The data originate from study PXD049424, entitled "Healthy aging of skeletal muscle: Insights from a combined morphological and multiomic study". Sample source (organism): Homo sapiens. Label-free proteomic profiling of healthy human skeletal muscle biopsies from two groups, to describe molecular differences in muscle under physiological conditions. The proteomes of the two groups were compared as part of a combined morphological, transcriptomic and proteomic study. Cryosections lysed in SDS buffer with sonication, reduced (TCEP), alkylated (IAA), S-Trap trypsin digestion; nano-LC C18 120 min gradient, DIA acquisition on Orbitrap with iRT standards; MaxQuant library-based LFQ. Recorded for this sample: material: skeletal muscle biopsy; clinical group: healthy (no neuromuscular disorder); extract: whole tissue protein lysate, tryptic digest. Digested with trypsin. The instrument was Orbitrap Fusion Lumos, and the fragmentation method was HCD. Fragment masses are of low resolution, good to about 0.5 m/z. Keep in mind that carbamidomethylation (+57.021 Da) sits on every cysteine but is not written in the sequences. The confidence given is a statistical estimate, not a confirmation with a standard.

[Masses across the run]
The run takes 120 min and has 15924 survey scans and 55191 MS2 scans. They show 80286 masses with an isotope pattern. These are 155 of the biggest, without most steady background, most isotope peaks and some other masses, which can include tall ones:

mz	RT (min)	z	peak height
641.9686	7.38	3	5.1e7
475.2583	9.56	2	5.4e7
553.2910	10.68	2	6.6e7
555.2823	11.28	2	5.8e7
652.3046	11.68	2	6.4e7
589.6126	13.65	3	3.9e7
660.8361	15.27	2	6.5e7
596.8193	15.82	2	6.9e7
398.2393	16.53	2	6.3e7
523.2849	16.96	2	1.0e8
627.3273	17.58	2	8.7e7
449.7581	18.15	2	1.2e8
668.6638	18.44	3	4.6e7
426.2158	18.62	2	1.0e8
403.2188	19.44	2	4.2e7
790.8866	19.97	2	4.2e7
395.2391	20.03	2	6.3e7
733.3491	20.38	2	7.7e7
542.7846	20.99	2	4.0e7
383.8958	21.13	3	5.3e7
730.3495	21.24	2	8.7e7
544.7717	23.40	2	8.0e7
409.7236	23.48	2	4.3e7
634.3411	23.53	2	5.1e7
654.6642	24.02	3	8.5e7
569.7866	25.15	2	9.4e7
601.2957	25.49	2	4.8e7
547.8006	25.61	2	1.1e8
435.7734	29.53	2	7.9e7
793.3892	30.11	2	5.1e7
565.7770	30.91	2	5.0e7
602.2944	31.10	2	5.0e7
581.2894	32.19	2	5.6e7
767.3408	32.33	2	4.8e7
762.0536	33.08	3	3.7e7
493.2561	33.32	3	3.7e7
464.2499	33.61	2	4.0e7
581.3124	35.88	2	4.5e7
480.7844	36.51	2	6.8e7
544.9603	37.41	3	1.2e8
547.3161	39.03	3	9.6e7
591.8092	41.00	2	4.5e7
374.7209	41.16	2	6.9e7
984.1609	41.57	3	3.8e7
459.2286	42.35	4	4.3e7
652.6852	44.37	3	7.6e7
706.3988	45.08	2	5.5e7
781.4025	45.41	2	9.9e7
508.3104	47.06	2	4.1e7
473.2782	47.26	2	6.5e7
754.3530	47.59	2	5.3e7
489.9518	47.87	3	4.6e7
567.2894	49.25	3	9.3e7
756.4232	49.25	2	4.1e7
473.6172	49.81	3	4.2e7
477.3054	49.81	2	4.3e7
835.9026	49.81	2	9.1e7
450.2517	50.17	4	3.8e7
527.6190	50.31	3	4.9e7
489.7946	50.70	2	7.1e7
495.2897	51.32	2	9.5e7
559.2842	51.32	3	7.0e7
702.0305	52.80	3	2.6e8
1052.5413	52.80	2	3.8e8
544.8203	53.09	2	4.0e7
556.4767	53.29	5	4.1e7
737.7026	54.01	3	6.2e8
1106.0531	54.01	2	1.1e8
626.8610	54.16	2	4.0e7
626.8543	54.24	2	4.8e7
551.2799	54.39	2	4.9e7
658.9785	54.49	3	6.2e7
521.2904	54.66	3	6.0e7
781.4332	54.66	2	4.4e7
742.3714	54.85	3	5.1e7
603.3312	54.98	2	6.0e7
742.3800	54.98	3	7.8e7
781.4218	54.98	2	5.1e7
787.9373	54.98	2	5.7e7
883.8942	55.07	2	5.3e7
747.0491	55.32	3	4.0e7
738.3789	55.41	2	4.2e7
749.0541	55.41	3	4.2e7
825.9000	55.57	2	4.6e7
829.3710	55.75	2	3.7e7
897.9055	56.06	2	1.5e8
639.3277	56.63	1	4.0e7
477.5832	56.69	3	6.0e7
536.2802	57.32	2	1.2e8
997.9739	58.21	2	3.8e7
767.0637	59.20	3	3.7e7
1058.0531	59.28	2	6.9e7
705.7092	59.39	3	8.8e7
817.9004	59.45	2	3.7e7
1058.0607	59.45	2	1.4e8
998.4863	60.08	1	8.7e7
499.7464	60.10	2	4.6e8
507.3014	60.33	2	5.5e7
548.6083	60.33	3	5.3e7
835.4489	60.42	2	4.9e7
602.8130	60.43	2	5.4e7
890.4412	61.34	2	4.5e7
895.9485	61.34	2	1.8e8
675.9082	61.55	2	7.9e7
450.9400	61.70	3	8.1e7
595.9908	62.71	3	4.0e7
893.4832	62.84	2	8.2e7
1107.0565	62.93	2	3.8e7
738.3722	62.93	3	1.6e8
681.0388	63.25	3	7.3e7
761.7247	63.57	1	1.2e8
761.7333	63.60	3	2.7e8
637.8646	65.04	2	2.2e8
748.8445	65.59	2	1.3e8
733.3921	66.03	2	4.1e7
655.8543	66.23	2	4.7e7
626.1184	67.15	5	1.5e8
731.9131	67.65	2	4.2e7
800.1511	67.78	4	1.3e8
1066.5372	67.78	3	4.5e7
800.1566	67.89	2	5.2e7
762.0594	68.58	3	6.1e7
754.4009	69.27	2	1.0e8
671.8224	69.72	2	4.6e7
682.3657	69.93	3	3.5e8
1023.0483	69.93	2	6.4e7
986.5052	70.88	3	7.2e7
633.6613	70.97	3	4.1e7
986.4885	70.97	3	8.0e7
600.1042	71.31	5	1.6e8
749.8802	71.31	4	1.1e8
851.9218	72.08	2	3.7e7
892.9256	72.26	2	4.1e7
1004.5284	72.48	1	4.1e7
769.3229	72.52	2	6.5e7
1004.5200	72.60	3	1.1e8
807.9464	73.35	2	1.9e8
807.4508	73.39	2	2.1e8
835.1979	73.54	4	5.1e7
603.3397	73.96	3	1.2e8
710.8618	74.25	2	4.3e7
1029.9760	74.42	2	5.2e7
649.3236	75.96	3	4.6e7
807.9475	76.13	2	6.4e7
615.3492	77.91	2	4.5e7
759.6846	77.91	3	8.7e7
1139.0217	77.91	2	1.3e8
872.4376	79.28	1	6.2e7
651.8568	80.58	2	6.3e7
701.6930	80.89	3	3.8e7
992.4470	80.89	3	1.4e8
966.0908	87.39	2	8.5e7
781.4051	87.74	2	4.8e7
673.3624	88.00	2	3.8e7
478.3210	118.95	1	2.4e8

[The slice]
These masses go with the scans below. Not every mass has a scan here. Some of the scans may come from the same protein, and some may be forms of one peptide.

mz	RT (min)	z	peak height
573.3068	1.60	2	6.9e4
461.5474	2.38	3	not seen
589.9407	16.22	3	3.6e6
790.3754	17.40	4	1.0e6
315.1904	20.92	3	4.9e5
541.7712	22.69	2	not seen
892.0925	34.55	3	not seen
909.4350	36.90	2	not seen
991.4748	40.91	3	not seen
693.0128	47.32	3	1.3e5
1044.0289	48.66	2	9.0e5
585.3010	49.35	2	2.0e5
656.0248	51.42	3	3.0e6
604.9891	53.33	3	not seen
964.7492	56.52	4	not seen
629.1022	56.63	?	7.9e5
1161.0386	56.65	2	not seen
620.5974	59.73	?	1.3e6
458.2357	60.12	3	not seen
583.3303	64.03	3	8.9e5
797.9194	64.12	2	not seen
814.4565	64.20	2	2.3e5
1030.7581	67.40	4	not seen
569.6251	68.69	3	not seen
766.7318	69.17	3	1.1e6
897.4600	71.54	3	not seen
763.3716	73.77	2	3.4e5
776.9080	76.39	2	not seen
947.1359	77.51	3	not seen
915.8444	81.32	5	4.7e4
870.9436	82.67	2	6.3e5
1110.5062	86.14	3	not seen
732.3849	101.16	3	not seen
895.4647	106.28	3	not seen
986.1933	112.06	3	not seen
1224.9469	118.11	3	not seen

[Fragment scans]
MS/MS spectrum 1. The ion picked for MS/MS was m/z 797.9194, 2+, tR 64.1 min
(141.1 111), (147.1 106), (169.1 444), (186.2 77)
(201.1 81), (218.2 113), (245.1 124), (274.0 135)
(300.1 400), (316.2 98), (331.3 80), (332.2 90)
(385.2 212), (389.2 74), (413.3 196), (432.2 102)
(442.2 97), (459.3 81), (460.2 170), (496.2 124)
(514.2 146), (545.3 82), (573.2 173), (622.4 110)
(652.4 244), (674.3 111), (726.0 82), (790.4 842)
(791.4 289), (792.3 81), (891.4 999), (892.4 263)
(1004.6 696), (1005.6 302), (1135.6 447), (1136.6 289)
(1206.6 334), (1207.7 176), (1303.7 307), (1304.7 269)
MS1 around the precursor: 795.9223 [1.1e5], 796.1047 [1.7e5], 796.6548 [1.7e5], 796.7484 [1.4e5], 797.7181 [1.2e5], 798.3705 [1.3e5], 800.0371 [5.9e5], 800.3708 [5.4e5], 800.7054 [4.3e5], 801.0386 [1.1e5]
Plausible peptides: {"GSFPAMITPAYQIAK": 0.99}
From: Nebulin-related-anchoring protein (NRAP, Q86VF7)
Fragment annotation:
| m/z | ion |
|---|---|
| 147.1 | y1 |
| 218.2 | y2 |
| 331.3 | y3 |
| 459.3 | y4 |
| 622.4 | y5 |
| 790.4 | y7 |
| 891.4 | y8 |
| 1004.6 | y9 |
| 1135.6 | y10 |
| 1206.6 | y11 |
| 1303.7 | y12 |
| 652.4 | y12++ |
| 726.0 | y13++ |
| 389.2 | b4 |
| 460.2 | b5 |
| 1136.6 | b11 |
| 201.1 | y2-NH3 |
| 274.0 | b3-H2O |
| 442.2 | b5-H2O |
| 573.2 | b6-H2O |
| 432.2 | a5 |
| 791.4 | y7 M+1 |
| 892.4 | y8 M+1 |
| 1005.6 | y9 M+1 |
| 1207.7 | y11 M+1 |
| 1304.7 | y12 M+1 |

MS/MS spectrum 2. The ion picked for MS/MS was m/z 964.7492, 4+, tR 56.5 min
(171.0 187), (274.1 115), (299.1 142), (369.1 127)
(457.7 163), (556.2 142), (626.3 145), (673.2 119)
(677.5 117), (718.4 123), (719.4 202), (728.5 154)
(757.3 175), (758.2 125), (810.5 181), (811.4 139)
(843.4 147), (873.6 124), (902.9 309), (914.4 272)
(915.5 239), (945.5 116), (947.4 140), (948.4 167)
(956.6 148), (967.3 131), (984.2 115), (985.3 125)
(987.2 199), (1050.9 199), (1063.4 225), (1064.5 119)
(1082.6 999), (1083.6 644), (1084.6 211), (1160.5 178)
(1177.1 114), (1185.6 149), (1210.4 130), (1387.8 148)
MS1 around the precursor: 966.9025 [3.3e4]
Plausible peptides: {"RVEIQMPKPAEAPTAPSPAQTLENSEPAPVSQLQSR as its M+1 isotope": 0.80}
From: Septin-9 (SEPTIN9, Q9UHD8), if the peptide is right
Fragment annotation:
| m/z | ion |
|---|---|
| 718.4 | y6 |
| 914.4 | y8 |
| 457.7 | y8++ |
| 985.3 | y9 |
| 1082.6 | y10 |
| 626.3 | b5 |
| 757.3 | b6 |
| 810.5 | b15++ |
| 902.9 | b17++ |
| 1050.9 | b20++ |
| 1083.6 | y10 M+1 |

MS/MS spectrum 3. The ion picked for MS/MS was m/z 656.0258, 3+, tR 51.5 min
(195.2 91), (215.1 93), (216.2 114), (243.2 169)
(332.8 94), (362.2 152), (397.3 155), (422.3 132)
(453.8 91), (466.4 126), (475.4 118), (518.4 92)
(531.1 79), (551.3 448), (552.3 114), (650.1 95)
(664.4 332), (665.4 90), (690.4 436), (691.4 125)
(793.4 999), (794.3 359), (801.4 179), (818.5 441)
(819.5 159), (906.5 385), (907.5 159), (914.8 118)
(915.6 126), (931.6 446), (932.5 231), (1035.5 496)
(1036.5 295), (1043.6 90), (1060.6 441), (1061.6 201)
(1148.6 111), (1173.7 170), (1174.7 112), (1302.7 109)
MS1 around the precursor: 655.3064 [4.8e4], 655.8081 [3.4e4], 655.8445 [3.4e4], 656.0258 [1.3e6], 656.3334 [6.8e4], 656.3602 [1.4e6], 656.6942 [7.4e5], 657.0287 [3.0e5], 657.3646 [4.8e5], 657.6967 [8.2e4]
Plausible peptides: {"HGVQELEIELQSQLSKK": 0.99}
From: Keratin, type I cytoskeletal 9 (KRT9, P35527) (or a close relative), a common contaminant
Fragment annotation:
| m/z | ion |
|---|---|
| 362.2 | y3 |
| 475.4 | y4 |
| 690.4 | y6 |
| 818.5 | y7 |
| 931.6 | y8 |
| 466.4 | y8++ |
| 1060.6 | y9 |
| 531.1 | y9++ |
| 1173.7 | y10 |
| 1302.7 | y11 |
| 195.2 | b2 |
| 422.3 | b4 |
| 551.3 | b5 |
| 664.4 | b6 |
| 332.8 | b6++ |
| 793.4 | b7 |
| 397.3 | b7++ |
| 906.5 | b8 |
| 453.8 | b8++ |
| 1035.5 | b9 |
| 518.4 | b9++ |
| 1148.6 | b10 |
| 801.4 | y7-NH3 |
| 1043.6 | y9-NH3 |
| 650.1 | p-H2O+++ |
| 552.3 | b5 M+1 |
| 665.4 | b6 M+1 |
| 691.4 | y6 M+1 |
| 794.3 | b7 M+1 |
| 819.5 | y7 M+1 |
| 907.5 | b8 M+1 |
| 932.5 | y8 M+1 |
| 1036.5 | b9 M+1 |
| 1061.6 | y9 M+1 |
| 1174.7 | y10 M+1 |

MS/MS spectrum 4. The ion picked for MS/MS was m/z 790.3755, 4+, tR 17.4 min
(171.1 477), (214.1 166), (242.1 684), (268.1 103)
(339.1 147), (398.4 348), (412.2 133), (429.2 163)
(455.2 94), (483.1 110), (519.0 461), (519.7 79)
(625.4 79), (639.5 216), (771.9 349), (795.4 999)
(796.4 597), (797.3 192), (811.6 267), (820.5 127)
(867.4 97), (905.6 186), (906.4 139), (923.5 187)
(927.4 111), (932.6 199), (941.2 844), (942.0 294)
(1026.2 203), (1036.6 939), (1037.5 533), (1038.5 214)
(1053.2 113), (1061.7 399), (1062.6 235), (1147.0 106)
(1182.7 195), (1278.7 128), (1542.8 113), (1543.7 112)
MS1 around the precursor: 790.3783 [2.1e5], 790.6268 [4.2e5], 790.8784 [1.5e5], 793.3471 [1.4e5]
Plausible peptides: unassigned

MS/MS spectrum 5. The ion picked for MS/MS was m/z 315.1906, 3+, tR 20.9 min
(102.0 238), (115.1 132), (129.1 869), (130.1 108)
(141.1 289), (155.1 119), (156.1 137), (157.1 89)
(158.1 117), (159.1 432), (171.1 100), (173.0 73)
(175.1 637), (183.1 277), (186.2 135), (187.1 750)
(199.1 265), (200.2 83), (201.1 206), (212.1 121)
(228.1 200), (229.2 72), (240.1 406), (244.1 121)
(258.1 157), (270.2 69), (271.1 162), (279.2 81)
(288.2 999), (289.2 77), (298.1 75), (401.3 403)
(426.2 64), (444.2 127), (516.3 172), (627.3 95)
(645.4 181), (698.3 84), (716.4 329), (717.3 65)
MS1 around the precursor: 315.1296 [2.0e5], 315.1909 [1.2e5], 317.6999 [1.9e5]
Plausible peptides: {"VKAEDLLR": 0.99}
From: Myosin-binding protein C, slow-type (MYBPC1, Q00872)
Fragment annotation:
| m/z | ion |
|---|---|
| 175.1 | y1 |
| 288.2 | y2 |
| 401.3 | y3 |
| 201.1 | y3++ |
| 516.3 | y4 |
| 645.4 | y5 |
| 716.4 | y6 |
| 228.1 | b2 |
| 115.1 | b2++ |
| 270.2 | y2-H2O |
| 627.3 | y5-H2O |
| 271.1 | y2-NH3 or a3 |
| 717.3 | y6 M+1 |

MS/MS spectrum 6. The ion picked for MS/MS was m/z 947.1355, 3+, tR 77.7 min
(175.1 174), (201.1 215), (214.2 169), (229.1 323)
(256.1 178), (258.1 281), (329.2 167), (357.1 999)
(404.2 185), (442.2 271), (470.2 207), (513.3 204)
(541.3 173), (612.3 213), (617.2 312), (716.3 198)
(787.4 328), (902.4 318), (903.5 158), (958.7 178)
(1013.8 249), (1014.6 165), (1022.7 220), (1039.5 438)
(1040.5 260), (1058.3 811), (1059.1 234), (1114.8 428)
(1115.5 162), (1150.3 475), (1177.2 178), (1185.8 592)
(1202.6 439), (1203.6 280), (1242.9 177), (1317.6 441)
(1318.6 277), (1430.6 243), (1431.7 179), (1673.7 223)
Plausible peptides: {"VEQIAAIAQELNELDYHDAVNVNDR": 0.99}
From: Alpha-actinin-2 (ACTN2, P35609)
Fragment annotation:
| m/z | ion |
|---|---|
| 175.1 | y1 |
| 404.2 | y3 |
| 617.2 | y5 |
| 716.3 | y6 |
| 787.4 | y7 |
| 902.4 | y8 |
| 1039.5 | y9 |
| 1202.6 | y10 |
| 1317.6 | y11 |
| 1430.6 | y12 |
| 1673.7 | y14 |
| 958.7 | y16++ |
| 1022.7 | y17++ |
| 1058.3 | y18++ |
| 1114.8 | y19++ |
| 1150.3 | y20++ |
| 1185.8 | y21++ |
| 229.1 | b2 |
| 357.1 | b3 |
| 470.2 | b4 |
| 541.3 | b5 |
| 612.3 | b6 |
| 201.1 | a2 |
| 329.2 | a3 |
| 442.2 | a4 |
| 513.3 | a5 |
| 903.5 | y8 M+1 |
| 1040.5 | y9 M+1 |
| 1203.6 | y10 M+1 |
| 1318.6 | y11 M+1 |
| 1431.7 | y12 M+1 |

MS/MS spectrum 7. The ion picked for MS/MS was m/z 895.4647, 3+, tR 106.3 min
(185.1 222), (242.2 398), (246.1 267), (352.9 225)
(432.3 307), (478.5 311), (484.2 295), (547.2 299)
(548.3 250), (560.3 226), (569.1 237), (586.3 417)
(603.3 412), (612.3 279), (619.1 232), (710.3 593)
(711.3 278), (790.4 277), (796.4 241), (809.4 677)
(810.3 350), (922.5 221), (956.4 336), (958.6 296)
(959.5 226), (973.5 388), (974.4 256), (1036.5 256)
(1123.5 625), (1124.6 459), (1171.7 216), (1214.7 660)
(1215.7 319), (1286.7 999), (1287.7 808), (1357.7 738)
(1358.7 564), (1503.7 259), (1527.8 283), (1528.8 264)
Plausible peptides: {"FANR(cit)LPDSALAGLAYSNLVYDWVK": 0.60, "FAN(deam)RLPDSALAGLAYSNLVYDWVK": 0.30}
The peaks do not settle the modification site.
From: Protein-cysteine N-palmitoyltransferase HHAT-like protein (HHATL, Q9HCP6)
Fragment annotation (best match):
| m/z | ion |
|---|---|
| 246.1 | y2 |
| 432.3 | y3 |
| 547.2 | y4 |
| 710.3 | y5 |
| 809.4 | y6 |
| 922.5 | y7 |
| 1036.5 | y8 |
| 1123.5 | y9 |
| 1286.7 | y10 |
| 1357.7 | y11 |
| 1527.8 | y13 |
| 603.3 | b5 |
| 973.5 | b9 |
| 1214.7 | b12 |
| 586.3 | b5-NH3 |
| 711.3 | y5 M+1 |
| 810.3 | y6 M+1 |
| 974.4 | b9 M+1 |
| 1124.6 | y9 M+1 |
| 1215.7 | b12 M+1 |
| 1287.7 | y10 M+1 |
| 1358.7 | y11 M+1 |
| 1528.8 | y13 M+1 |

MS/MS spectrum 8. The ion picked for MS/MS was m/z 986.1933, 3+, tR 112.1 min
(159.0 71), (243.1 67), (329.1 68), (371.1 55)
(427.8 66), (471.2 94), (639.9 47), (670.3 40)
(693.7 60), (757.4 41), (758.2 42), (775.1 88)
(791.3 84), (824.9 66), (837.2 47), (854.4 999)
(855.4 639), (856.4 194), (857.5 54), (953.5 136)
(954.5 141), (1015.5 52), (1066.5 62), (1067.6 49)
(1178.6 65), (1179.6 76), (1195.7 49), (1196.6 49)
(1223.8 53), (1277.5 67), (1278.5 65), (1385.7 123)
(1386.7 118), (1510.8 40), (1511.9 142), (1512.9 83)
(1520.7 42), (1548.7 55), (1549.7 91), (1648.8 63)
Plausible peptides: {"LAWPPLLTADSGYYVLELVPSAQPGAAR as its M+1 isotope": 0.90}
From: von Willebrand factor A domain-containing protein 1 (VWA1, Q6PCB0)
Fragment annotation:
| m/z | ion |
|---|---|
| 471.2 | y5 |
| 670.3 | y7 |
| 757.4 | y8 |
| 854.4 | y9 |
| 427.8 | y9++ |
| 953.5 | y10 |
| 1066.5 | y11 |
| 1195.7 | y12 |
| 1196.6 | y23++ |
| 371.1 | b3 |
| 791.3 | b7 |
| 1385.7 | b13 |
| 1548.7 | b14 |
| 775.1 | b14++ |
| 824.9 | b15++ |
| 1179.6 | b22++ |
| 1178.6 | y12-NH3 |
| 855.4 | y9 M+1 |
| 1067.6 | y11 M+1 |
| 1386.7 | b13 M+1 |

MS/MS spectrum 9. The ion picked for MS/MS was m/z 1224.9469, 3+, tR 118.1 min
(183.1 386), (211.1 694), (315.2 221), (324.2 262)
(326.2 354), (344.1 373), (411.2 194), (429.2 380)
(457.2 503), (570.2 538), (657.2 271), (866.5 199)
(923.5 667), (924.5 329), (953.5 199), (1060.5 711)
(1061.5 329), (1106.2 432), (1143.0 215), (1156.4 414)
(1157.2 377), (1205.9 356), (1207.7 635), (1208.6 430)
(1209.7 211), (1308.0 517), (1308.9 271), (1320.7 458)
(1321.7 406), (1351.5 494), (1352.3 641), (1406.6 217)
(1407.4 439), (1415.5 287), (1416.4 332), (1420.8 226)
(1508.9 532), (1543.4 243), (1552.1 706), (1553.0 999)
Plausible peptides: {"MDPLISWQSGFVTGTFDLQ(deam)EVLFHGGSSFTVLR": 0.55, "MDPLISWQSGFVTGTFDLQEVLFHGGSSFTVLR as its M+1 isotope": 0.05}
The extra dalton could be deamidation or an isotope peak.
From: Protein-cysteine N-palmitoyltransferase HHAT-like protein (HHATL, Q9HCP6), if the peptide is right
Fragment annotation (best match):
| m/z | ion |
|---|---|
| 866.5 | y8 |
| 923.5 | y9 |
| 1060.5 | y10 |
| 1207.7 | y11 |
| 1320.7 | y12 |
| 1106.2 | y20++ |
| 1156.4 | y21++ |
| 1205.9 | y22++ |
| 1308.0 | y24++ |
| 1351.5 | y25++ |
| 1415.5 | y26++ |
| 1508.9 | y27++ |
| 1552.1 | y28++ |
| 1143.0 | y31+++ |
| 344.1 | b3 |
| 457.2 | b4 |
| 570.2 | b5 |
| 657.2 | b6 |
| 1406.6 | y26-H2O++ |
| 1543.4 | y28-H2O++ |
| 326.2 | b3-H2O |
| 953.5 | y17++ or b8-H2O |
| 924.5 | y9 M+1 |
| 1061.5 | y10 M+1 |
| 1208.6 | y11 M+1 |
| 1321.7 | y12 M+1 |

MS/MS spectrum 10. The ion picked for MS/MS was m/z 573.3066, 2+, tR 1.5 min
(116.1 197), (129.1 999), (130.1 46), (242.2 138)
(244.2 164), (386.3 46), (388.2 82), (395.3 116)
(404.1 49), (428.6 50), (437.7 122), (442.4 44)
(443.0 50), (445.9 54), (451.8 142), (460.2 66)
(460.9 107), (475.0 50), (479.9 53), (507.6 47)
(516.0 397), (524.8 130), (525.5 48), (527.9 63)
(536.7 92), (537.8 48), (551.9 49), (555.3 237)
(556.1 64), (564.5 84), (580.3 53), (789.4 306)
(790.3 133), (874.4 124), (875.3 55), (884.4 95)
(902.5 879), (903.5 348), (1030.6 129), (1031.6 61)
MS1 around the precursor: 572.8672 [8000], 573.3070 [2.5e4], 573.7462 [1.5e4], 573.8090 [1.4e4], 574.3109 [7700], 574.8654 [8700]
Plausible peptides: {"KLDFRSHDK": 0.90}
From: Very large A-kinase anchor protein (CRYBG3, Q68DQ2)
Fragment annotation:
| m/z | ion |
|---|---|
| 789.4 | y6 |
| 395.3 | y6++ |
| 242.2 | b2 |
| 884.4 | b7 |
| 129.1 | y1-H2O |
| 386.3 | y6-H2O++ |
| 564.5 | p-H2O++ |
| 790.3 | y6 M+1 |

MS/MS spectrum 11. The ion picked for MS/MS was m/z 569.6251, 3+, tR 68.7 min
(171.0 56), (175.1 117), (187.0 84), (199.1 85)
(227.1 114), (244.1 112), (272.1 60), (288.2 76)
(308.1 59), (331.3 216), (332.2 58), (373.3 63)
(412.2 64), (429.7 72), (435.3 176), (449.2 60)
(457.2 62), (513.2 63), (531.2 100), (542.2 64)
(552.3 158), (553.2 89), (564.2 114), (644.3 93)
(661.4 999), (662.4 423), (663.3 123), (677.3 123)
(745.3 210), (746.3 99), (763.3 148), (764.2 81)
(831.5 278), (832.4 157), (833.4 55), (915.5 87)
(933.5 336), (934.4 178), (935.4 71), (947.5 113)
Plausible peptides: {"HEYTMTLGLPEFIR": 0.99}
From: Nebulin-related-anchoring protein (NRAP, Q86VF7)
Fragment annotation:
| m/z | ion |
|---|---|
| 175.1 | y1 |
| 288.2 | y2 |
| 435.3 | y3 |
| 564.2 | y4 |
| 661.4 | y5 |
| 331.3 | y5++ |
| 831.5 | y7 |
| 531.2 | b4 |
| 763.3 | b6 |
| 933.5 | b8 |
| 412.2 | b3-H2O |
| 513.2 | b4-H2O |
| 745.3 | b6-H2O |
| 429.7 | b7-H2O++ |
| 644.3 | y5-NH3 or b5-H2O |
| 662.4 | y5 M+1 |
| 746.3 | b6-H2O M+1 |
| 764.2 | b6 M+1 |
| 832.4 | y7 M+1 |
| 934.4 | b8 M+1 |

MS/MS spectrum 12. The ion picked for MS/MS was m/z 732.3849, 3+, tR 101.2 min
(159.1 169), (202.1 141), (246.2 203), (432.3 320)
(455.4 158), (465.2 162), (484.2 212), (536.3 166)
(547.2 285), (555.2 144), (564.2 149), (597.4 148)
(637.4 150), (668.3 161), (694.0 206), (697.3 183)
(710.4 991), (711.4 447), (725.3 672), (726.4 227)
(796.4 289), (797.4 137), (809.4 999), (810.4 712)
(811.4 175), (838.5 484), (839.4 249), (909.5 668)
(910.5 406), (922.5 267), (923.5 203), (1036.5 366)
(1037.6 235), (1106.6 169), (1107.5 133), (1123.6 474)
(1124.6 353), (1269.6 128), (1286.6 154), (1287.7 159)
Plausible peptides: {"LPDSALAGLAYSNLVYDWVK": 0.99}
From: Protein-cysteine N-palmitoyltransferase HHAT-like protein (HHATL, Q9HCP6)
Fragment annotation:
| m/z | ion |
|---|---|
| 246.2 | y2 |
| 432.3 | y3 |
| 547.2 | y4 |
| 710.4 | y5 |
| 809.4 | y6 |
| 922.5 | y7 |
| 1036.5 | y8 |
| 1123.6 | y9 |
| 1286.6 | y10 |
| 484.2 | b5 |
| 597.4 | b6 |
| 668.3 | b7 |
| 725.3 | b8 |
| 838.5 | b9 |
| 909.5 | b10 |
| 455.4 | b10++ |
| 637.4 | b13++ |
| 694.0 | b14++ |
| 1106.6 | y9-NH3 |
| 1269.6 | y10-NH3 |
| 697.3 | a8 |
| 159.1 | W immonium |
| 711.4 | y5 M+1 |
| 726.4 | b8 M+1 |
| 839.4 | b9 M+1 |
| 910.5 | b10 M+1 |
| 1037.6 | y8 M+1 |
| 1107.5 | y9-NH3 M+1 |
| 1124.6 | y9 M+1 |

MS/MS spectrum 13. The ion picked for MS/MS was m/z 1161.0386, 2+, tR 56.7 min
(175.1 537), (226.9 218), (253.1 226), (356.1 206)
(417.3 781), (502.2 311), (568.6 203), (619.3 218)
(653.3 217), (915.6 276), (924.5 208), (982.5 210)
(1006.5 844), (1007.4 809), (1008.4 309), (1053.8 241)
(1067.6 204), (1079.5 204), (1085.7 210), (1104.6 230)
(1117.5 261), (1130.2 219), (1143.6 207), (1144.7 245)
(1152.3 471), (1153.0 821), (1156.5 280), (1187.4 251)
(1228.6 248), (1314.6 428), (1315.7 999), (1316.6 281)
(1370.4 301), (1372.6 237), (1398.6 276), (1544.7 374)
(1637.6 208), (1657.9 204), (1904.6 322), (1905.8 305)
Plausible peptides: {"SREYQLN(deam)DSAAYYLNDLER": 0.30, "SREYQLNDSAAYYLN(deam)DLER": 0.20, "SREYQ(deam)LNDSAAYYLNDLER": 0.10}
The peaks do not settle the modification site.
From: Guanine nucleotide-binding protein G(i) subunit alpha-2 (GNAI2, P04899), if the peptide is right
Fragment annotation (best match):
| m/z | ion |
|---|---|
| 175.1 | y1 |
| 417.3 | y3 |
| 1156.5 | y9 |
| 1314.6 | y11 |
| 1544.7 | y13 |
| 1657.9 | y14 |
| 1117.5 | y18++ |
| 1904.6 | b16 |
| 1067.6 | y8-H2O |
| 356.1 | b3-NH3 |
| 1152.3 | p-H2O++ |
| 1153.0 | p-NH3++ |
| 1905.8 | b16 M+1 |

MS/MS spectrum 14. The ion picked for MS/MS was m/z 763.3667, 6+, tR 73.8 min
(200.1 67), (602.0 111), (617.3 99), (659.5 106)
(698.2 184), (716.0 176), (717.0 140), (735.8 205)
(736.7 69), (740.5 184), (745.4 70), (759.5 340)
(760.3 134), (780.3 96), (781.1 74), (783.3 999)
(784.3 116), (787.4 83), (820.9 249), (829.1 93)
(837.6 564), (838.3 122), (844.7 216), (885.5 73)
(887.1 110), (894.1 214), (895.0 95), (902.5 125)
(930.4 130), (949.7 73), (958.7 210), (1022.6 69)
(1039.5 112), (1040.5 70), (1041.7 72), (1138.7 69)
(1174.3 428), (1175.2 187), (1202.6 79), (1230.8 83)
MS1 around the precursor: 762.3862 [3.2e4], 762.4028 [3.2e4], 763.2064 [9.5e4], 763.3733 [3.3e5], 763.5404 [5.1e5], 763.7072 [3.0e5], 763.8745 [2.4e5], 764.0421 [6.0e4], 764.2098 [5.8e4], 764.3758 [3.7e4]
Plausible peptides: {"KHEAFESDLAAHQDRVEQIAAIAQELNELDYHDAVNVNDR as its M+1 isotope": 0.20, "KHEAFESDLAAHQDRVEQIAAIAQELN(deam)ELDYHDAVNVNDR": 0.15, "KHEAFESDLAAHQDRVEQIAAIAQ(deam)ELNELDYHDAVNVNDR": 0.15, "KHEAFESDLAAHQDR(cit)VEQIAAIAQELNELDYHDAVNVNDR": 0.15}
From: Alpha-actinin-2 (ACTN2, P35609), if the peptide is right
Fragment annotation (best match):
| m/z | ion |
|---|---|
| 617.3 | y5 |
| 787.4 | y7 |
| 902.5 | y8 |
| 1039.5 | y9 |
| 1202.6 | y10 |
| 602.0 | y10++ |
| 659.5 | y11++ |
| 716.0 | y12++ |
| 780.3 | y13++ |
| 837.6 | y14++ |
| 894.1 | y15++ |
| 958.7 | y16++ |
| 1138.7 | b20++ |
| 759.5 | b20+++ |
| 1174.3 | b21++ |
| 783.3 | b21+++ |
| 1230.8 | b22++ |
| 820.9 | b22+++ |
| 844.7 | b23+++ |
| 930.4 | b25+++ |

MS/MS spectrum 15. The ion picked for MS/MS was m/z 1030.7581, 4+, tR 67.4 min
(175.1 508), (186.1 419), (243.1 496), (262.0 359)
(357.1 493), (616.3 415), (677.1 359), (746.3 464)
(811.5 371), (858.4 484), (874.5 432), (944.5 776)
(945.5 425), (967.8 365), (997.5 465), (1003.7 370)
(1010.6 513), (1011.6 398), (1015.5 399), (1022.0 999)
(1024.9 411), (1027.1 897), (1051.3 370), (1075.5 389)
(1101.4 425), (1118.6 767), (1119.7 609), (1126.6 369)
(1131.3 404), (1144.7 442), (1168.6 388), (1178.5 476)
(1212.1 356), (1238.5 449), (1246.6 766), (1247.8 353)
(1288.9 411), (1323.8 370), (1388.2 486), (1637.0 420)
Plausible peptides: {"KDIENQYETQITQIEHEVSSSGQEVQSSAKEVTQLR as its M+1 isotope": 0.25, "KDIENQYETQITQIEHEVSSSGQ(deam)EVQSSAKEVTQLR": 0.15, "KDIENQYETQITQIEHEVSSSGQEVQSSAKEVTQ(deam)LR": 0.10, "KDIENQ(deam)YETQITQIEHEVSSSGQEVQSSAKEVTQLR": 0.10}
From: Keratin, type I cytoskeletal 9 (KRT9, P35527) (or a close relative), a common contaminant, if the peptide is right
Fragment annotation (best match):
| m/z | ion |
|---|---|
| 175.1 | y1 |
| 616.3 | y5 |
| 944.5 | y8 |
| 1118.6 | y10 |
| 1246.6 | y11 |
| 1010.6 | y19++ |
| 1075.5 | y20++ |
| 1131.3 | y30+++ |
| 1212.1 | y32+++ |
| 357.1 | b3 |
| 945.5 | y8 M+1 |
| 1119.7 | y10 M+1 |
| 1247.8 | y11 M+1 |

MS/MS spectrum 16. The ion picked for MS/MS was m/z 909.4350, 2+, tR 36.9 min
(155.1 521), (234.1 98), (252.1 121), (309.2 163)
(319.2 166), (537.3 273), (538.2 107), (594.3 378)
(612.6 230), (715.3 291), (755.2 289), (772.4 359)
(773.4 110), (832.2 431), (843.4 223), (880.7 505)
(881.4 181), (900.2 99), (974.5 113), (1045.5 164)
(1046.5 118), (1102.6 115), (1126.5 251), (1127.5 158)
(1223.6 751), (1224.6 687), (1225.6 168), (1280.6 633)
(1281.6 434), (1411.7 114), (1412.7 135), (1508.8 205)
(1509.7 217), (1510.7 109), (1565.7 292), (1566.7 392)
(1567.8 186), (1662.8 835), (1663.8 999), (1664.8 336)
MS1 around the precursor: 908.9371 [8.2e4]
Plausible peptides: {"GPVGEPGPEGPAGNDGTPGR": 0.50}
From: Collagen alpha-2(V) chain (COL5A2, P05997), if the peptide is right
Fragment annotation:
| m/z | ion |
|---|---|
| 773.4 | y8 |
| 1127.5 | y12 |
| 1224.6 | y13 |
| 1281.6 | y14 |
| 1663.8 | y18 |
| 832.2 | y18++ |
| 880.7 | y19++ |
| 155.1 | b2 |
| 537.3 | b6 |
| 594.3 | b7 |
| 974.5 | b11 |
| 1045.5 | b12 |
| 1102.6 | b13 |
| 900.2 | p-H2O++ |
| 538.2 | b6 M+1 |
| 1046.5 | b12 M+1 |
| 1225.6 | y13 M+1 |
| 1664.8 | y18 M+1 |

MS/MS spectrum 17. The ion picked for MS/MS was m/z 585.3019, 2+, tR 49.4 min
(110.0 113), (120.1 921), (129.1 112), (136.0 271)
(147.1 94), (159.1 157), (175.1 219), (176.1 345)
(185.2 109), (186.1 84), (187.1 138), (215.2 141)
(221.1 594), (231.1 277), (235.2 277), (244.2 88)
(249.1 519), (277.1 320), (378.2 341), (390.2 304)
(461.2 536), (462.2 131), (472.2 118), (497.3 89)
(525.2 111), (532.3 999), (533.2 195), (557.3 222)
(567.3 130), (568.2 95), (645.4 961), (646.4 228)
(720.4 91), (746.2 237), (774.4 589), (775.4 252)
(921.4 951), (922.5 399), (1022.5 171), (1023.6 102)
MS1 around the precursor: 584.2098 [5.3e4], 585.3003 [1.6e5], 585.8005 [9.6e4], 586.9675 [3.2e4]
Plausible peptides: {"FTFELAASQR": 0.99}
From: Myozenin-3 (MYOZ3, Q8TDC0)
Fragment annotation:
| m/z | ion |
|---|---|
| 175.1 | y1 |
| 390.2 | y3 |
| 461.2 | y4 |
| 532.3 | y5 |
| 645.4 | y6 |
| 774.4 | y7 |
| 921.4 | y8 |
| 1022.5 | y9 |
| 249.1 | b2 |
| 525.2 | b4 |
| 231.1 | b2-H2O |
| 378.2 | b3-H2O |
| 221.1 | a2 |
| 462.2 | y4 M+1 |
| 533.2 | y5 M+1 |
| 646.4 | y6 M+1 |
| 775.4 | y7 M+1 |
| 922.5 | y8 M+1 |
| 1023.6 | y9 M+1 |

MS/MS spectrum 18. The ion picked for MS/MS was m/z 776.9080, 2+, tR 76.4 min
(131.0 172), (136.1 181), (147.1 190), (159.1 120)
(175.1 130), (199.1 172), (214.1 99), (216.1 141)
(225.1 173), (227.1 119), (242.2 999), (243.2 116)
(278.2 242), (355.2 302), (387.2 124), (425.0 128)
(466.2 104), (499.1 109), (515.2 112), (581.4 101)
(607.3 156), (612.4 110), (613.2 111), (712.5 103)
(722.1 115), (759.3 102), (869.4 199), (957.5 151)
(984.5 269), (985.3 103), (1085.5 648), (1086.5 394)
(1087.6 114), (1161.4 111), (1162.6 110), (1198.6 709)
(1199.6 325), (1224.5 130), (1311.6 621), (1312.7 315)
Plausible peptides: {"LQIITDFDMTLSR": 0.99}
From: Cytosolic 5'-nucleotidase 3A (NT5C3A, Q9H0P0)
Fragment annotation:
| m/z | ion |
|---|---|
| 175.1 | y1 |
| 607.3 | y5 |
| 869.4 | y7 |
| 984.5 | y8 |
| 1085.5 | y9 |
| 1198.6 | y10 |
| 1311.6 | y11 |
| 242.2 | b2 |
| 355.2 | b3 |
| 225.1 | b2-NH3 |
| 214.1 | a2 |
| 985.3 | y8 M+1 |
| 1086.5 | y9 M+1 |
| 1199.6 | y10 M+1 |
| 1312.7 | y11 M+1 |

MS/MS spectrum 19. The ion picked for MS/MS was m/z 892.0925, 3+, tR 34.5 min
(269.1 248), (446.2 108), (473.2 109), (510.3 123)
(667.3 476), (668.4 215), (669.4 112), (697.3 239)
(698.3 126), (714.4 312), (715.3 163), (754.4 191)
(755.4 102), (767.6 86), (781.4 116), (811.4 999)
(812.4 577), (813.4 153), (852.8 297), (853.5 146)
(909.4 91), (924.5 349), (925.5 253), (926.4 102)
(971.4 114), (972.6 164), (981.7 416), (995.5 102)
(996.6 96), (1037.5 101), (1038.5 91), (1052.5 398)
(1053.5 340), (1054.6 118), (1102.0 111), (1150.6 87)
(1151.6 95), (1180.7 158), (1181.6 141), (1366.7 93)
Plausible peptides: {"GFPGNP(ox)GAP(ox)GSP(ox)GPAGQQGAIGSP(ox)GPAGPR": 0.25, "GFP(ox)GNPGAP(ox)GSP(ox)GPAGQQGAIGSP(ox)GPAGPR": 0.10}
The peaks do not settle the modification site.
From: Collagen alpha-1(III) chain (COL3A1, P02461), if the peptide is right
Fragment annotation (best match):
| m/z | ion |
|---|---|
| 667.3 | y7 |
| 754.4 | y8 |
| 811.4 | y9 |
| 924.5 | y10 |
| 995.5 | y11 |
| 1052.5 | y12 |
| 1180.7 | y13 |
| 767.6 | y17++ |
| 852.8 | y19++ |
| 1102.0 | y25++ |
| 473.2 | b5 |
| 714.4 | b8 |
| 971.4 | b11 |
| 1366.7 | b16 |
| 697.3 | b8-NH3 |
| 668.4 | y7 M+1 |
| 698.3 | b8-NH3 M+1 |
| 715.3 | b8 M+1 |
| 755.4 | y8 M+1 |
| 812.4 | y9 M+1 |
| 925.5 | y10 M+1 |
| 1181.6 | y13 M+1 |

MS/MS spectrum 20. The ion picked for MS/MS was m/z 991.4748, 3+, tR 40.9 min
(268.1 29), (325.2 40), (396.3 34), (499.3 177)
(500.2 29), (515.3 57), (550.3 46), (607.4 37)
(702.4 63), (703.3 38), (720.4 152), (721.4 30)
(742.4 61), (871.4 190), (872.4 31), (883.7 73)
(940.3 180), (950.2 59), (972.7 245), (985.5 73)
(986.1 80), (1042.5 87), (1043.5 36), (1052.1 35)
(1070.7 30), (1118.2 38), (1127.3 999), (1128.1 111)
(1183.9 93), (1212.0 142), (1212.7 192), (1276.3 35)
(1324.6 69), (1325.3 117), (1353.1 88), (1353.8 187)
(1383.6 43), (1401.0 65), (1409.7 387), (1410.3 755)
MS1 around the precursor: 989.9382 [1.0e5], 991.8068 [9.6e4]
Plausible peptides: {"GPP(ox)GPQGLP(ox)GLAGTAGEP(ox)GRDGNP(ox)GSDGLPGR": 0.25, "GPP(ox)GPQGLP(ox)GLAGTAGEP(ox)GRDGNPGSDGLP(ox)GR": 0.15}
The peaks do not settle the modification site.
From: Collagen alpha-1(III) chain (COL3A1, P02461), if the peptide is right
Fragment annotation (best match):
| m/z | ion |
|---|---|
| 499.3 | y5 |
| 871.4 | y9 |
| 1042.5 | y11 |
| 742.4 | y15++ |
| 950.2 | y20++ |
| 1070.7 | y23++ |
| 1127.3 | y24++ |
| 1183.9 | y25++ |
| 1212.0 | y26++ |
| 1276.3 | y27++ |
| 1324.6 | y28++ |
| 1353.1 | y29++ |
| 1409.7 | y30++ |
| 940.3 | y30+++ |
| 972.7 | y31+++ |
| 268.1 | b3 |
| 325.2 | b4 |
| 550.3 | b6 |
| 607.4 | b7 |
| 720.4 | b8 |
| 1118.2 | y24-H2O++ |
| 702.4 | b8-H2O |
| 500.2 | y5 M+1 |
| 721.4 | b8 M+1 |
| 1043.5 | y11 M+1 |

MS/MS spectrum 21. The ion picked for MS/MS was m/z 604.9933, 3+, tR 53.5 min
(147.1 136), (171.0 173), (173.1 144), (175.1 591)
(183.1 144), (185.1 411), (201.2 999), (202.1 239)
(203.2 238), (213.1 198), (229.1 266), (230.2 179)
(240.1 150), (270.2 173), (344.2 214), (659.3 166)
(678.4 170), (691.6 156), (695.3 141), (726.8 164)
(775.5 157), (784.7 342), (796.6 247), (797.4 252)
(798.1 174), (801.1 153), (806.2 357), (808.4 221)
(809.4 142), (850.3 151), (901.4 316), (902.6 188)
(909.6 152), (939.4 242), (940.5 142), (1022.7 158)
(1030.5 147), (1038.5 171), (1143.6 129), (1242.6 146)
Plausible peptides: {"AMGTADSR(cit)LLHSLQIAK": 0.90}
From: Nebulin-related-anchoring protein (NRAP, Q86VF7)
Fragment annotation:
| m/z | ion |
|---|---|
| 147.1 | y1 |
| 659.3 | y6 |
| 796.6 | y7 |
| 909.6 | y8 |
| 1022.7 | y9 |
| 691.6 | y12++ |
| 726.8 | y13++ |
| 806.2 | y15++ |
| 201.2 | y2-NH3 |
| 185.1 | b2-H2O |
| 175.1 | a2 |

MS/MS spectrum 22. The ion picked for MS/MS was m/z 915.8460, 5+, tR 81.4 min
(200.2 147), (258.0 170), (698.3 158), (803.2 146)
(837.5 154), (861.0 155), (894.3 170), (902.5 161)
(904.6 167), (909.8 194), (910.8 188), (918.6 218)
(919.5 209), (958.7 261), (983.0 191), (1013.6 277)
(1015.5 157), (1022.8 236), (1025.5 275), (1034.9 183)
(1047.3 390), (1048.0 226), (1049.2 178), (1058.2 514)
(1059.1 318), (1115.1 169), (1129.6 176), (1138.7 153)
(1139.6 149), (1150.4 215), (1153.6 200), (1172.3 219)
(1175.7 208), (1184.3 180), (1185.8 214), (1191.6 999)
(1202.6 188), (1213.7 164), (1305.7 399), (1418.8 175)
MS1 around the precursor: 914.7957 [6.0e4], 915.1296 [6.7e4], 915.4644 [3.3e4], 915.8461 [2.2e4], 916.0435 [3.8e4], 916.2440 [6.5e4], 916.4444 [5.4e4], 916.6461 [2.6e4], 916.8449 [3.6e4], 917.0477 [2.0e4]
Plausible peptides: unidentified

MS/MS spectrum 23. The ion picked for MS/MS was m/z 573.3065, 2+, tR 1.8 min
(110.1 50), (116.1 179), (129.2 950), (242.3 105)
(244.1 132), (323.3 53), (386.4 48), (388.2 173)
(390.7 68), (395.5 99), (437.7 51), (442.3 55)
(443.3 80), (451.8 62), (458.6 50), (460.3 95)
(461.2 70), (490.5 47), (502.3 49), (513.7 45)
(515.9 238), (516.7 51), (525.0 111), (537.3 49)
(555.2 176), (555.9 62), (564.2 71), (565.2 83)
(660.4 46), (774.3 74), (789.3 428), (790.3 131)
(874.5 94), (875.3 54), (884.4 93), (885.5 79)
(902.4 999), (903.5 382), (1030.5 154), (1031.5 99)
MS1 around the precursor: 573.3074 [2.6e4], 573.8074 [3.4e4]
Same precursor as scan 10 and at about the same time. Shared peaks include that scan's b2, b7, y6 and y6++.
Plausible peptides: {"KLDFRSHDK": 0.98}
From: Very large A-kinase anchor protein (CRYBG3, Q68DQ2)
Fragment annotation:
| m/z | ion |
|---|---|
| 789.3 | y6 |
| 395.5 | y6++ |
| 242.3 | b2 |
| 660.4 | b5 |
| 884.4 | b7 |
| 129.2 | y1-H2O |
| 564.2 | p-H2O++ |
| 565.2 | p-NH3++ |
| 110.1 | H immonium |
| 790.3 | y6 M+1 |

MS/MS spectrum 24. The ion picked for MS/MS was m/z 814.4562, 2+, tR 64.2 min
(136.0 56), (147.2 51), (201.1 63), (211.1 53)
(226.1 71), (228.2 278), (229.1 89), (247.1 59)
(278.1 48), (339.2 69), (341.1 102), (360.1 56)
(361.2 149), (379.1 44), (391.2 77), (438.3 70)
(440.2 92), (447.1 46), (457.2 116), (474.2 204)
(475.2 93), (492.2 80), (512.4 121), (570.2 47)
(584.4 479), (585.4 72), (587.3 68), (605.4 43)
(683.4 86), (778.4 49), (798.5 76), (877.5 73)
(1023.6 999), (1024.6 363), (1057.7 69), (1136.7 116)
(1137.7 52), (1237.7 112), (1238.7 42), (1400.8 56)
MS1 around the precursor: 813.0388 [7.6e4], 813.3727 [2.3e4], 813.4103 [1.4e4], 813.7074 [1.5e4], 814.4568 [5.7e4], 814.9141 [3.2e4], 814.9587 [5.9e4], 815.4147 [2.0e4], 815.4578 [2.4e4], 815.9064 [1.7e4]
Plausible peptides: {"LNYTLPQDVPQLVK": 0.99}
From: Nebulin-related-anchoring protein (NRAP, Q86VF7)
Fragment annotation:
| m/z | ion |
|---|---|
| 147.2 | y1 |
| 584.4 | y5 |
| 683.4 | y6 |
| 798.5 | y7 |
| 1023.6 | y9 |
| 512.4 | y9++ |
| 1136.7 | y10 |
| 1237.7 | y11 |
| 1400.8 | y12 |
| 228.2 | b2 |
| 391.2 | b3 |
| 492.2 | b4 |
| 605.4 | b5 |
| 341.1 | y3-H2O |
| 211.1 | b2-NH3 |
| 474.2 | b4-H2O |
| 587.3 | b5-H2O |
| 136.0 | Y immonium |
| 585.4 | y5 M+1 |
| 1024.6 | y9 M+1 |
| 1137.7 | y10 M+1 |
| 1238.7 | y11 M+1 |

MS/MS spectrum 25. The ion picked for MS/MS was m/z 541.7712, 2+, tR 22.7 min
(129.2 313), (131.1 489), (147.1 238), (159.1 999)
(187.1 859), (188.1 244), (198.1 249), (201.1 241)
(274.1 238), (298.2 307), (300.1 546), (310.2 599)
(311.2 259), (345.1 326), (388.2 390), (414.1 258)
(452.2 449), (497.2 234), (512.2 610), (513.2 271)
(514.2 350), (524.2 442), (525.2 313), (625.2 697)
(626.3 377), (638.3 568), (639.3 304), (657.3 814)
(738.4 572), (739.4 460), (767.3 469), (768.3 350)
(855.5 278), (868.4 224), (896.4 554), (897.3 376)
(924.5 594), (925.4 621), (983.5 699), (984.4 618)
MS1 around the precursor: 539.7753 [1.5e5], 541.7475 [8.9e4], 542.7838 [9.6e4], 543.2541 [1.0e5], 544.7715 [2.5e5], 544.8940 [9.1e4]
Plausible peptides: {"ASGEIISDYK": 0.99}
From: Nebulin-related-anchoring protein (NRAP, Q86VF7)
Fragment annotation:
| m/z | ion |
|---|---|
| 147.1 | y1 |
| 310.2 | y2 |
| 512.2 | y4 |
| 625.2 | y5 |
| 738.4 | y6 |
| 924.5 | y8 |
| 159.1 | b2 |
| 345.1 | b4 |
| 129.2 | y1-H2O |
| 497.2 | y9-H2O++ |
| 198.1 | b3-H2O |
| 131.1 | a2 |
| 513.2 | y4 M+1 |
| 626.3 | y5 M+1 |

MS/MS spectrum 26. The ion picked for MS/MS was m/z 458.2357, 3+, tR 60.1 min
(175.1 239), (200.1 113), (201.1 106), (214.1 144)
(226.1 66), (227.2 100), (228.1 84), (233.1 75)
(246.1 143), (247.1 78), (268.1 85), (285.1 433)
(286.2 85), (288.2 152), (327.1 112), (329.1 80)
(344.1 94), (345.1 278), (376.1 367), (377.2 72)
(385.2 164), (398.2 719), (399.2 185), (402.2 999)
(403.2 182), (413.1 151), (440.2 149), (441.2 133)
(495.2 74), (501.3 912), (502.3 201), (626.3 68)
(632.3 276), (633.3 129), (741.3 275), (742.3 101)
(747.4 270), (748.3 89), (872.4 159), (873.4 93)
Plausible peptides: {"FHLPMDMVNIR": 0.99}
From: Nebulin-related-anchoring protein (NRAP, Q86VF7)
Fragment annotation:
| m/z | ion |
|---|---|
| 175.1 | y1 |
| 288.2 | y2 |
| 402.2 | y3 |
| 501.3 | y4 |
| 632.3 | y5 |
| 747.4 | y6 |
| 440.2 | y7++ |
| 285.1 | b2 |
| 398.2 | b3 |
| 200.1 | b3++ |
| 495.2 | b4 |
| 626.3 | b5 |
| 741.3 | b6 |
| 872.4 | b7 |
| 399.2 | b3 M+1 |
| 403.2 | y3 M+1 |
| 502.3 | y4 M+1 |
| 633.3 | y5 M+1 |
| 742.3 | b6 M+1 |
| 748.3 | y6 M+1 |
| 873.4 | b7 M+1 |

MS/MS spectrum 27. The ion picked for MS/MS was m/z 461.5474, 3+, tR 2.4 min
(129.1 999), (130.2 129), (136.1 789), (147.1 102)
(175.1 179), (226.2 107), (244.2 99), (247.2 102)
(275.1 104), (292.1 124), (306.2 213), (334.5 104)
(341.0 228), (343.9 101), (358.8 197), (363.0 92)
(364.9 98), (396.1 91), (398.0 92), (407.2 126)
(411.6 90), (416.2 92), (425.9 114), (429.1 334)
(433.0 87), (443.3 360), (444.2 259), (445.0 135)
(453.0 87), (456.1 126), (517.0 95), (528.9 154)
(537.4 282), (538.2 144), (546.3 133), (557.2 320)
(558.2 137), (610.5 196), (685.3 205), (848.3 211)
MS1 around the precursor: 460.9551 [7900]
Plausible peptides: {"YKENYQNHMR": 0.99}
From: Nebulin-related-anchoring protein (NRAP, Q86VF7)
Fragment annotation:
| m/z | ion |
|---|---|
| 175.1 | y1 |
| 306.2 | y2 |
| 443.3 | y3 |
| 557.2 | y4 |
| 685.3 | y5 |
| 848.3 | y6 |
| 546.3 | y8++ |
| 610.5 | y9++ |
| 292.1 | b2 |
| 275.1 | b2-NH3 |
| 136.1 | Y immonium |
| 558.2 | y4 M+1 |

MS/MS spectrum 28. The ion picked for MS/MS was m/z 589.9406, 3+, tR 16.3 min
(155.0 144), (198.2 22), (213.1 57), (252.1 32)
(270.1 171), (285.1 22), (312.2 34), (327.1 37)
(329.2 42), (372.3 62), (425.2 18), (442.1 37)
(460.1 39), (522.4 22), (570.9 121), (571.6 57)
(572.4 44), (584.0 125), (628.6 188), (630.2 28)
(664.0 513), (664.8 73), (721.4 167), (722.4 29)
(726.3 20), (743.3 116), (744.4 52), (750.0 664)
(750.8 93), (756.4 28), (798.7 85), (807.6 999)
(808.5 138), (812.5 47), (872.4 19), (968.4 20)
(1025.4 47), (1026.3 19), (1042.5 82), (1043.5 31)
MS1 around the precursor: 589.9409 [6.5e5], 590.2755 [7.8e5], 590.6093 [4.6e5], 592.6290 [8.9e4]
Plausible peptides: no confident match

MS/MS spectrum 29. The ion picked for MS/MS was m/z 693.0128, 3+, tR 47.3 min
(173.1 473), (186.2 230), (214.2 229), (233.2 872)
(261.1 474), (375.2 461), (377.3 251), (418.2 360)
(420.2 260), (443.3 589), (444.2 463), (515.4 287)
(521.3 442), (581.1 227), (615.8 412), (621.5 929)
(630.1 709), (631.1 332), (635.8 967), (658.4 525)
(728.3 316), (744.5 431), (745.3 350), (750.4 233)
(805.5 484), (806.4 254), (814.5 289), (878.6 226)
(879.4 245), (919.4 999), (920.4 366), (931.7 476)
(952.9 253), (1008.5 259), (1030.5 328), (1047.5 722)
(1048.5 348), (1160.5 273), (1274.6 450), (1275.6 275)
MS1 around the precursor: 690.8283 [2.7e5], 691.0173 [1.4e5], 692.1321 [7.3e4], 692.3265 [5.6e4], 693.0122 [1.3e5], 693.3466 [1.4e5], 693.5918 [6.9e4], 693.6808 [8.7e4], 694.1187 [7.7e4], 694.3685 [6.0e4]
Plausible peptides: {"TAPYR(cit)NVNIQNFHTSWK": 0.85, "TAPYRNVN(deam)IQNFHTSWK": 0.10}
The peaks do not settle the modification site.
From: Alpha-actinin-2 (ACTN2, P35609)
Fragment annotation (best match):
| m/z | ion |
|---|---|
| 420.2 | y3 |
| 521.3 | y4 |
| 658.4 | y5 |
| 805.5 | y6 |
| 919.4 | y7 |
| 1047.5 | y8 |
| 1160.5 | y9 |
| 581.1 | y9++ |
| 1274.6 | y10 |
| 744.5 | y12++ |
| 952.9 | y15++ |
| 635.8 | y15+++ |
| 173.1 | b2 |
| 1030.5 | b9 |
| 515.4 | y8-H2O++ |
| 806.4 | y6 M+1 |
| 920.4 | y7 M+1 |
| 1048.5 | y8 M+1 |
| 1275.6 | y10 M+1 |

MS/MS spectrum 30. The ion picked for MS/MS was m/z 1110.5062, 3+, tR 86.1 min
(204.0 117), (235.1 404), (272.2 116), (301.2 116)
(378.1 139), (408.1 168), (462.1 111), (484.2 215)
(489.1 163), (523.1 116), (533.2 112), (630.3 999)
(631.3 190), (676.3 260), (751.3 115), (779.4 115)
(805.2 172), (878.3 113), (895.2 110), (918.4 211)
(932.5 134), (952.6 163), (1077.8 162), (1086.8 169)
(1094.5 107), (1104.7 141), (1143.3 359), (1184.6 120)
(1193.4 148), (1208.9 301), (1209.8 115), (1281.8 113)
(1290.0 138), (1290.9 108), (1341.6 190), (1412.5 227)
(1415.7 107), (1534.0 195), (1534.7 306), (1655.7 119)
Plausible peptides: {"VYDEDEYMIQEEEWDRDLLLDPAWEK": 0.90}
From: Alpha-actinin-2 (ACTN2, P35609)
Fragment annotation:
| m/z | ion |
|---|---|
| 462.1 | y3 |
| 533.2 | y4 |
| 630.3 | y5 |
| 1086.8 | y17++ |
| 1143.3 | y18++ |
| 1208.9 | y19++ |
| 1290.0 | y20++ |
| 1412.5 | y22++ |
| 1534.0 | y24++ |
| 378.1 | b3 |
| 751.3 | b6 |
| 523.1 | b8++ |
| 1415.7 | b11 |
| 489.1 | b4-H2O |
| 1341.6 | b21-H2O++ |
| 235.1 | a2 |
| 1077.8 | y25+++ or y17-H2O++ |
| 1104.7 | p-H2O+++ |
| 631.3 | y5 M+1 |

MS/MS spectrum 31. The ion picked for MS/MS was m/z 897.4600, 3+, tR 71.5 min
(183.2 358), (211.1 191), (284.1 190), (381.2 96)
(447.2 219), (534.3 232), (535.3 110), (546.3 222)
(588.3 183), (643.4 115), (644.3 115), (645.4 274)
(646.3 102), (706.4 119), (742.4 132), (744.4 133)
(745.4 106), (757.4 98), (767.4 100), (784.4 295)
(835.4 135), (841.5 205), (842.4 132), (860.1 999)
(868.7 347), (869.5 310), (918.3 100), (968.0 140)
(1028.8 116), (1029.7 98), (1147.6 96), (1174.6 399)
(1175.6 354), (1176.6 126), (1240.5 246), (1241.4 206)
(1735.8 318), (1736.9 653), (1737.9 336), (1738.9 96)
Plausible peptides: {"LPPGEYVVVPSTFEPN(deam)KEGDFVLR": 0.85}
From: Calpain-1 catalytic subunit (CAPN1, P07384)
Fragment annotation:
| m/z | ion |
|---|---|
| 534.3 | y4 |
| 706.4 | y6 |
| 835.4 | y7 |
| 1175.6 | y10 |
| 588.3 | y10++ |
| 1736.9 | y15 |
| 868.7 | y15++ |
| 918.3 | y16++ |
| 968.0 | y17++ |
| 1240.5 | y22++ |
| 211.1 | b2 |
| 183.2 | a2 |
| 860.1 | y23+++ or y15-H2O++ |
| 535.3 | y4 M+1 |
| 1176.6 | y10 M+1 |
| 1737.9 | y15 M+1 |

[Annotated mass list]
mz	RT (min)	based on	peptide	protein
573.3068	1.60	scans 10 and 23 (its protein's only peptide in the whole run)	KLDFRSHDK	CRYBG3 (rests on one peptide)
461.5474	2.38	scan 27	YKENYQNHMR	NRAP
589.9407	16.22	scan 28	not assigned	-
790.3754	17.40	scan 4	not assigned	-
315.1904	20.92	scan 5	VKAEDLLR	MYBPC1
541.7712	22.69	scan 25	ASGEIISDYK	NRAP
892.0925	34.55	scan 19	GFPGNP(ox)GAP(ox)GSP(ox)GPAGQQGAIGSP(ox)GPAGPR (only a guess)	COL3A1, if the peptide is right
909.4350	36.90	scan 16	GPVGEPGPEGPAGNDGTPGR (uncertain)	COL5A2, if the peptide is right
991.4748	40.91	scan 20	GPP(ox)GPQGLP(ox)GLAGTAGEP(ox)GRDGNP(ox)GSDGLPGR (only a guess)	COL3A1, if the peptide is right
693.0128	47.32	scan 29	TAPYR(cit)NVNIQNFHTSWK (site uncertain)	ACTN2
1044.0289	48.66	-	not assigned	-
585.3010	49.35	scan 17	FTFELAASQR	MYOZ3
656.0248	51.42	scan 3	HGVQELEIELQSQLSKK	KRT9 (or a close relative), a contaminant
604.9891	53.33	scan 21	AMGTADSR(cit)LLHSLQIAK	NRAP
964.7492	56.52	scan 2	RVEIQMPKPAEAPTAPSPAQTLENSEPAPVSQLQSR as its M+1 isotope (uncertain)	SEPTIN9, if the peptide is right
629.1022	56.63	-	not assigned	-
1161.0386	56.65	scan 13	SREYQLN(deam)DSAAYYLNDLER (only a guess)	GNAI2, if the peptide is right
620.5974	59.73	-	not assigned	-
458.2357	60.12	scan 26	FHLPMDMVNIR	NRAP
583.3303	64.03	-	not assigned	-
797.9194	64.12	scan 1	GSFPAMITPAYQIAK	NRAP
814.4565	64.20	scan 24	LNYTLPQDVPQLVK	NRAP
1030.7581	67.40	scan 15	KDIENQYETQITQIEHEVSSSGQEVQSSAKEVTQLR as its M+1 isotope (only a guess)	KRT9 (or a close relative), a contaminant, if the peptide is right
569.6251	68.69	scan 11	HEYTMTLGLPEFIR	NRAP
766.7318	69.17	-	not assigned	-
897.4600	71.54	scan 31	LPPGEYVVVPSTFEPN(deam)KEGDFVLR	CAPN1
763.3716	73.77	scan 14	KHEAFESDLAAHQDRVEQIAAIAQELNELDYHDAVNVNDR as its M+1 isotope (only a guess)	ACTN2, if the peptide is right
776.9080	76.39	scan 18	LQIITDFDMTLSR	NT5C3A
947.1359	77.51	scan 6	VEQIAAIAQELNELDYHDAVNVNDR	ACTN2
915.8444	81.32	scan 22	not assigned	-
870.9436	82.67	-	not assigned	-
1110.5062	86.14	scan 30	VYDEDEYMIQEEEWDRDLLLDPAWEK	ACTN2
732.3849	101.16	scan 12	LPDSALAGLAYSNLVYDWVK	HHATL
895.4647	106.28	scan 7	FANR(cit)LPDSALAGLAYSNLVYDWVK (site uncertain)	HHATL
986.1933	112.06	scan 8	LAWPPLLTADSGYYVLELVPSAQPGAAR as its M+1 isotope	VWA1
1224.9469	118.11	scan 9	MDPLISWQSGFVTGTFDLQ(deam)EVLFHGGSSFTVLR (uncertain)	HHATL, if the peptide is right

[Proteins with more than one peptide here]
- Scans 1, 11, 21, 24, 25, 26 and 27: 7 peptides of Nebulin-related-anchoring protein (NRAP, Q86VF7). These scans cover residues 239-253, 408-417, 521-534, 594-610, 628-638, 1055-1064 and 1246-1259 of its 1730 residues.
- Scans 6, 29 and 30: 3 peptides of Alpha-actinin-2 (ACTN2, P35609). These scans cover residues 13-38, 165-181 and 458-482 of its 894 residues. Scan 14 may belong here too.
- Scans 7 and 12: 2 peptides of Protein-cysteine N-palmitoyltransferase HHAT-like protein (HHATL, Q9HCP6). These scans cover residues 279-302 of its 504 residues. Scan 9 may belong here too.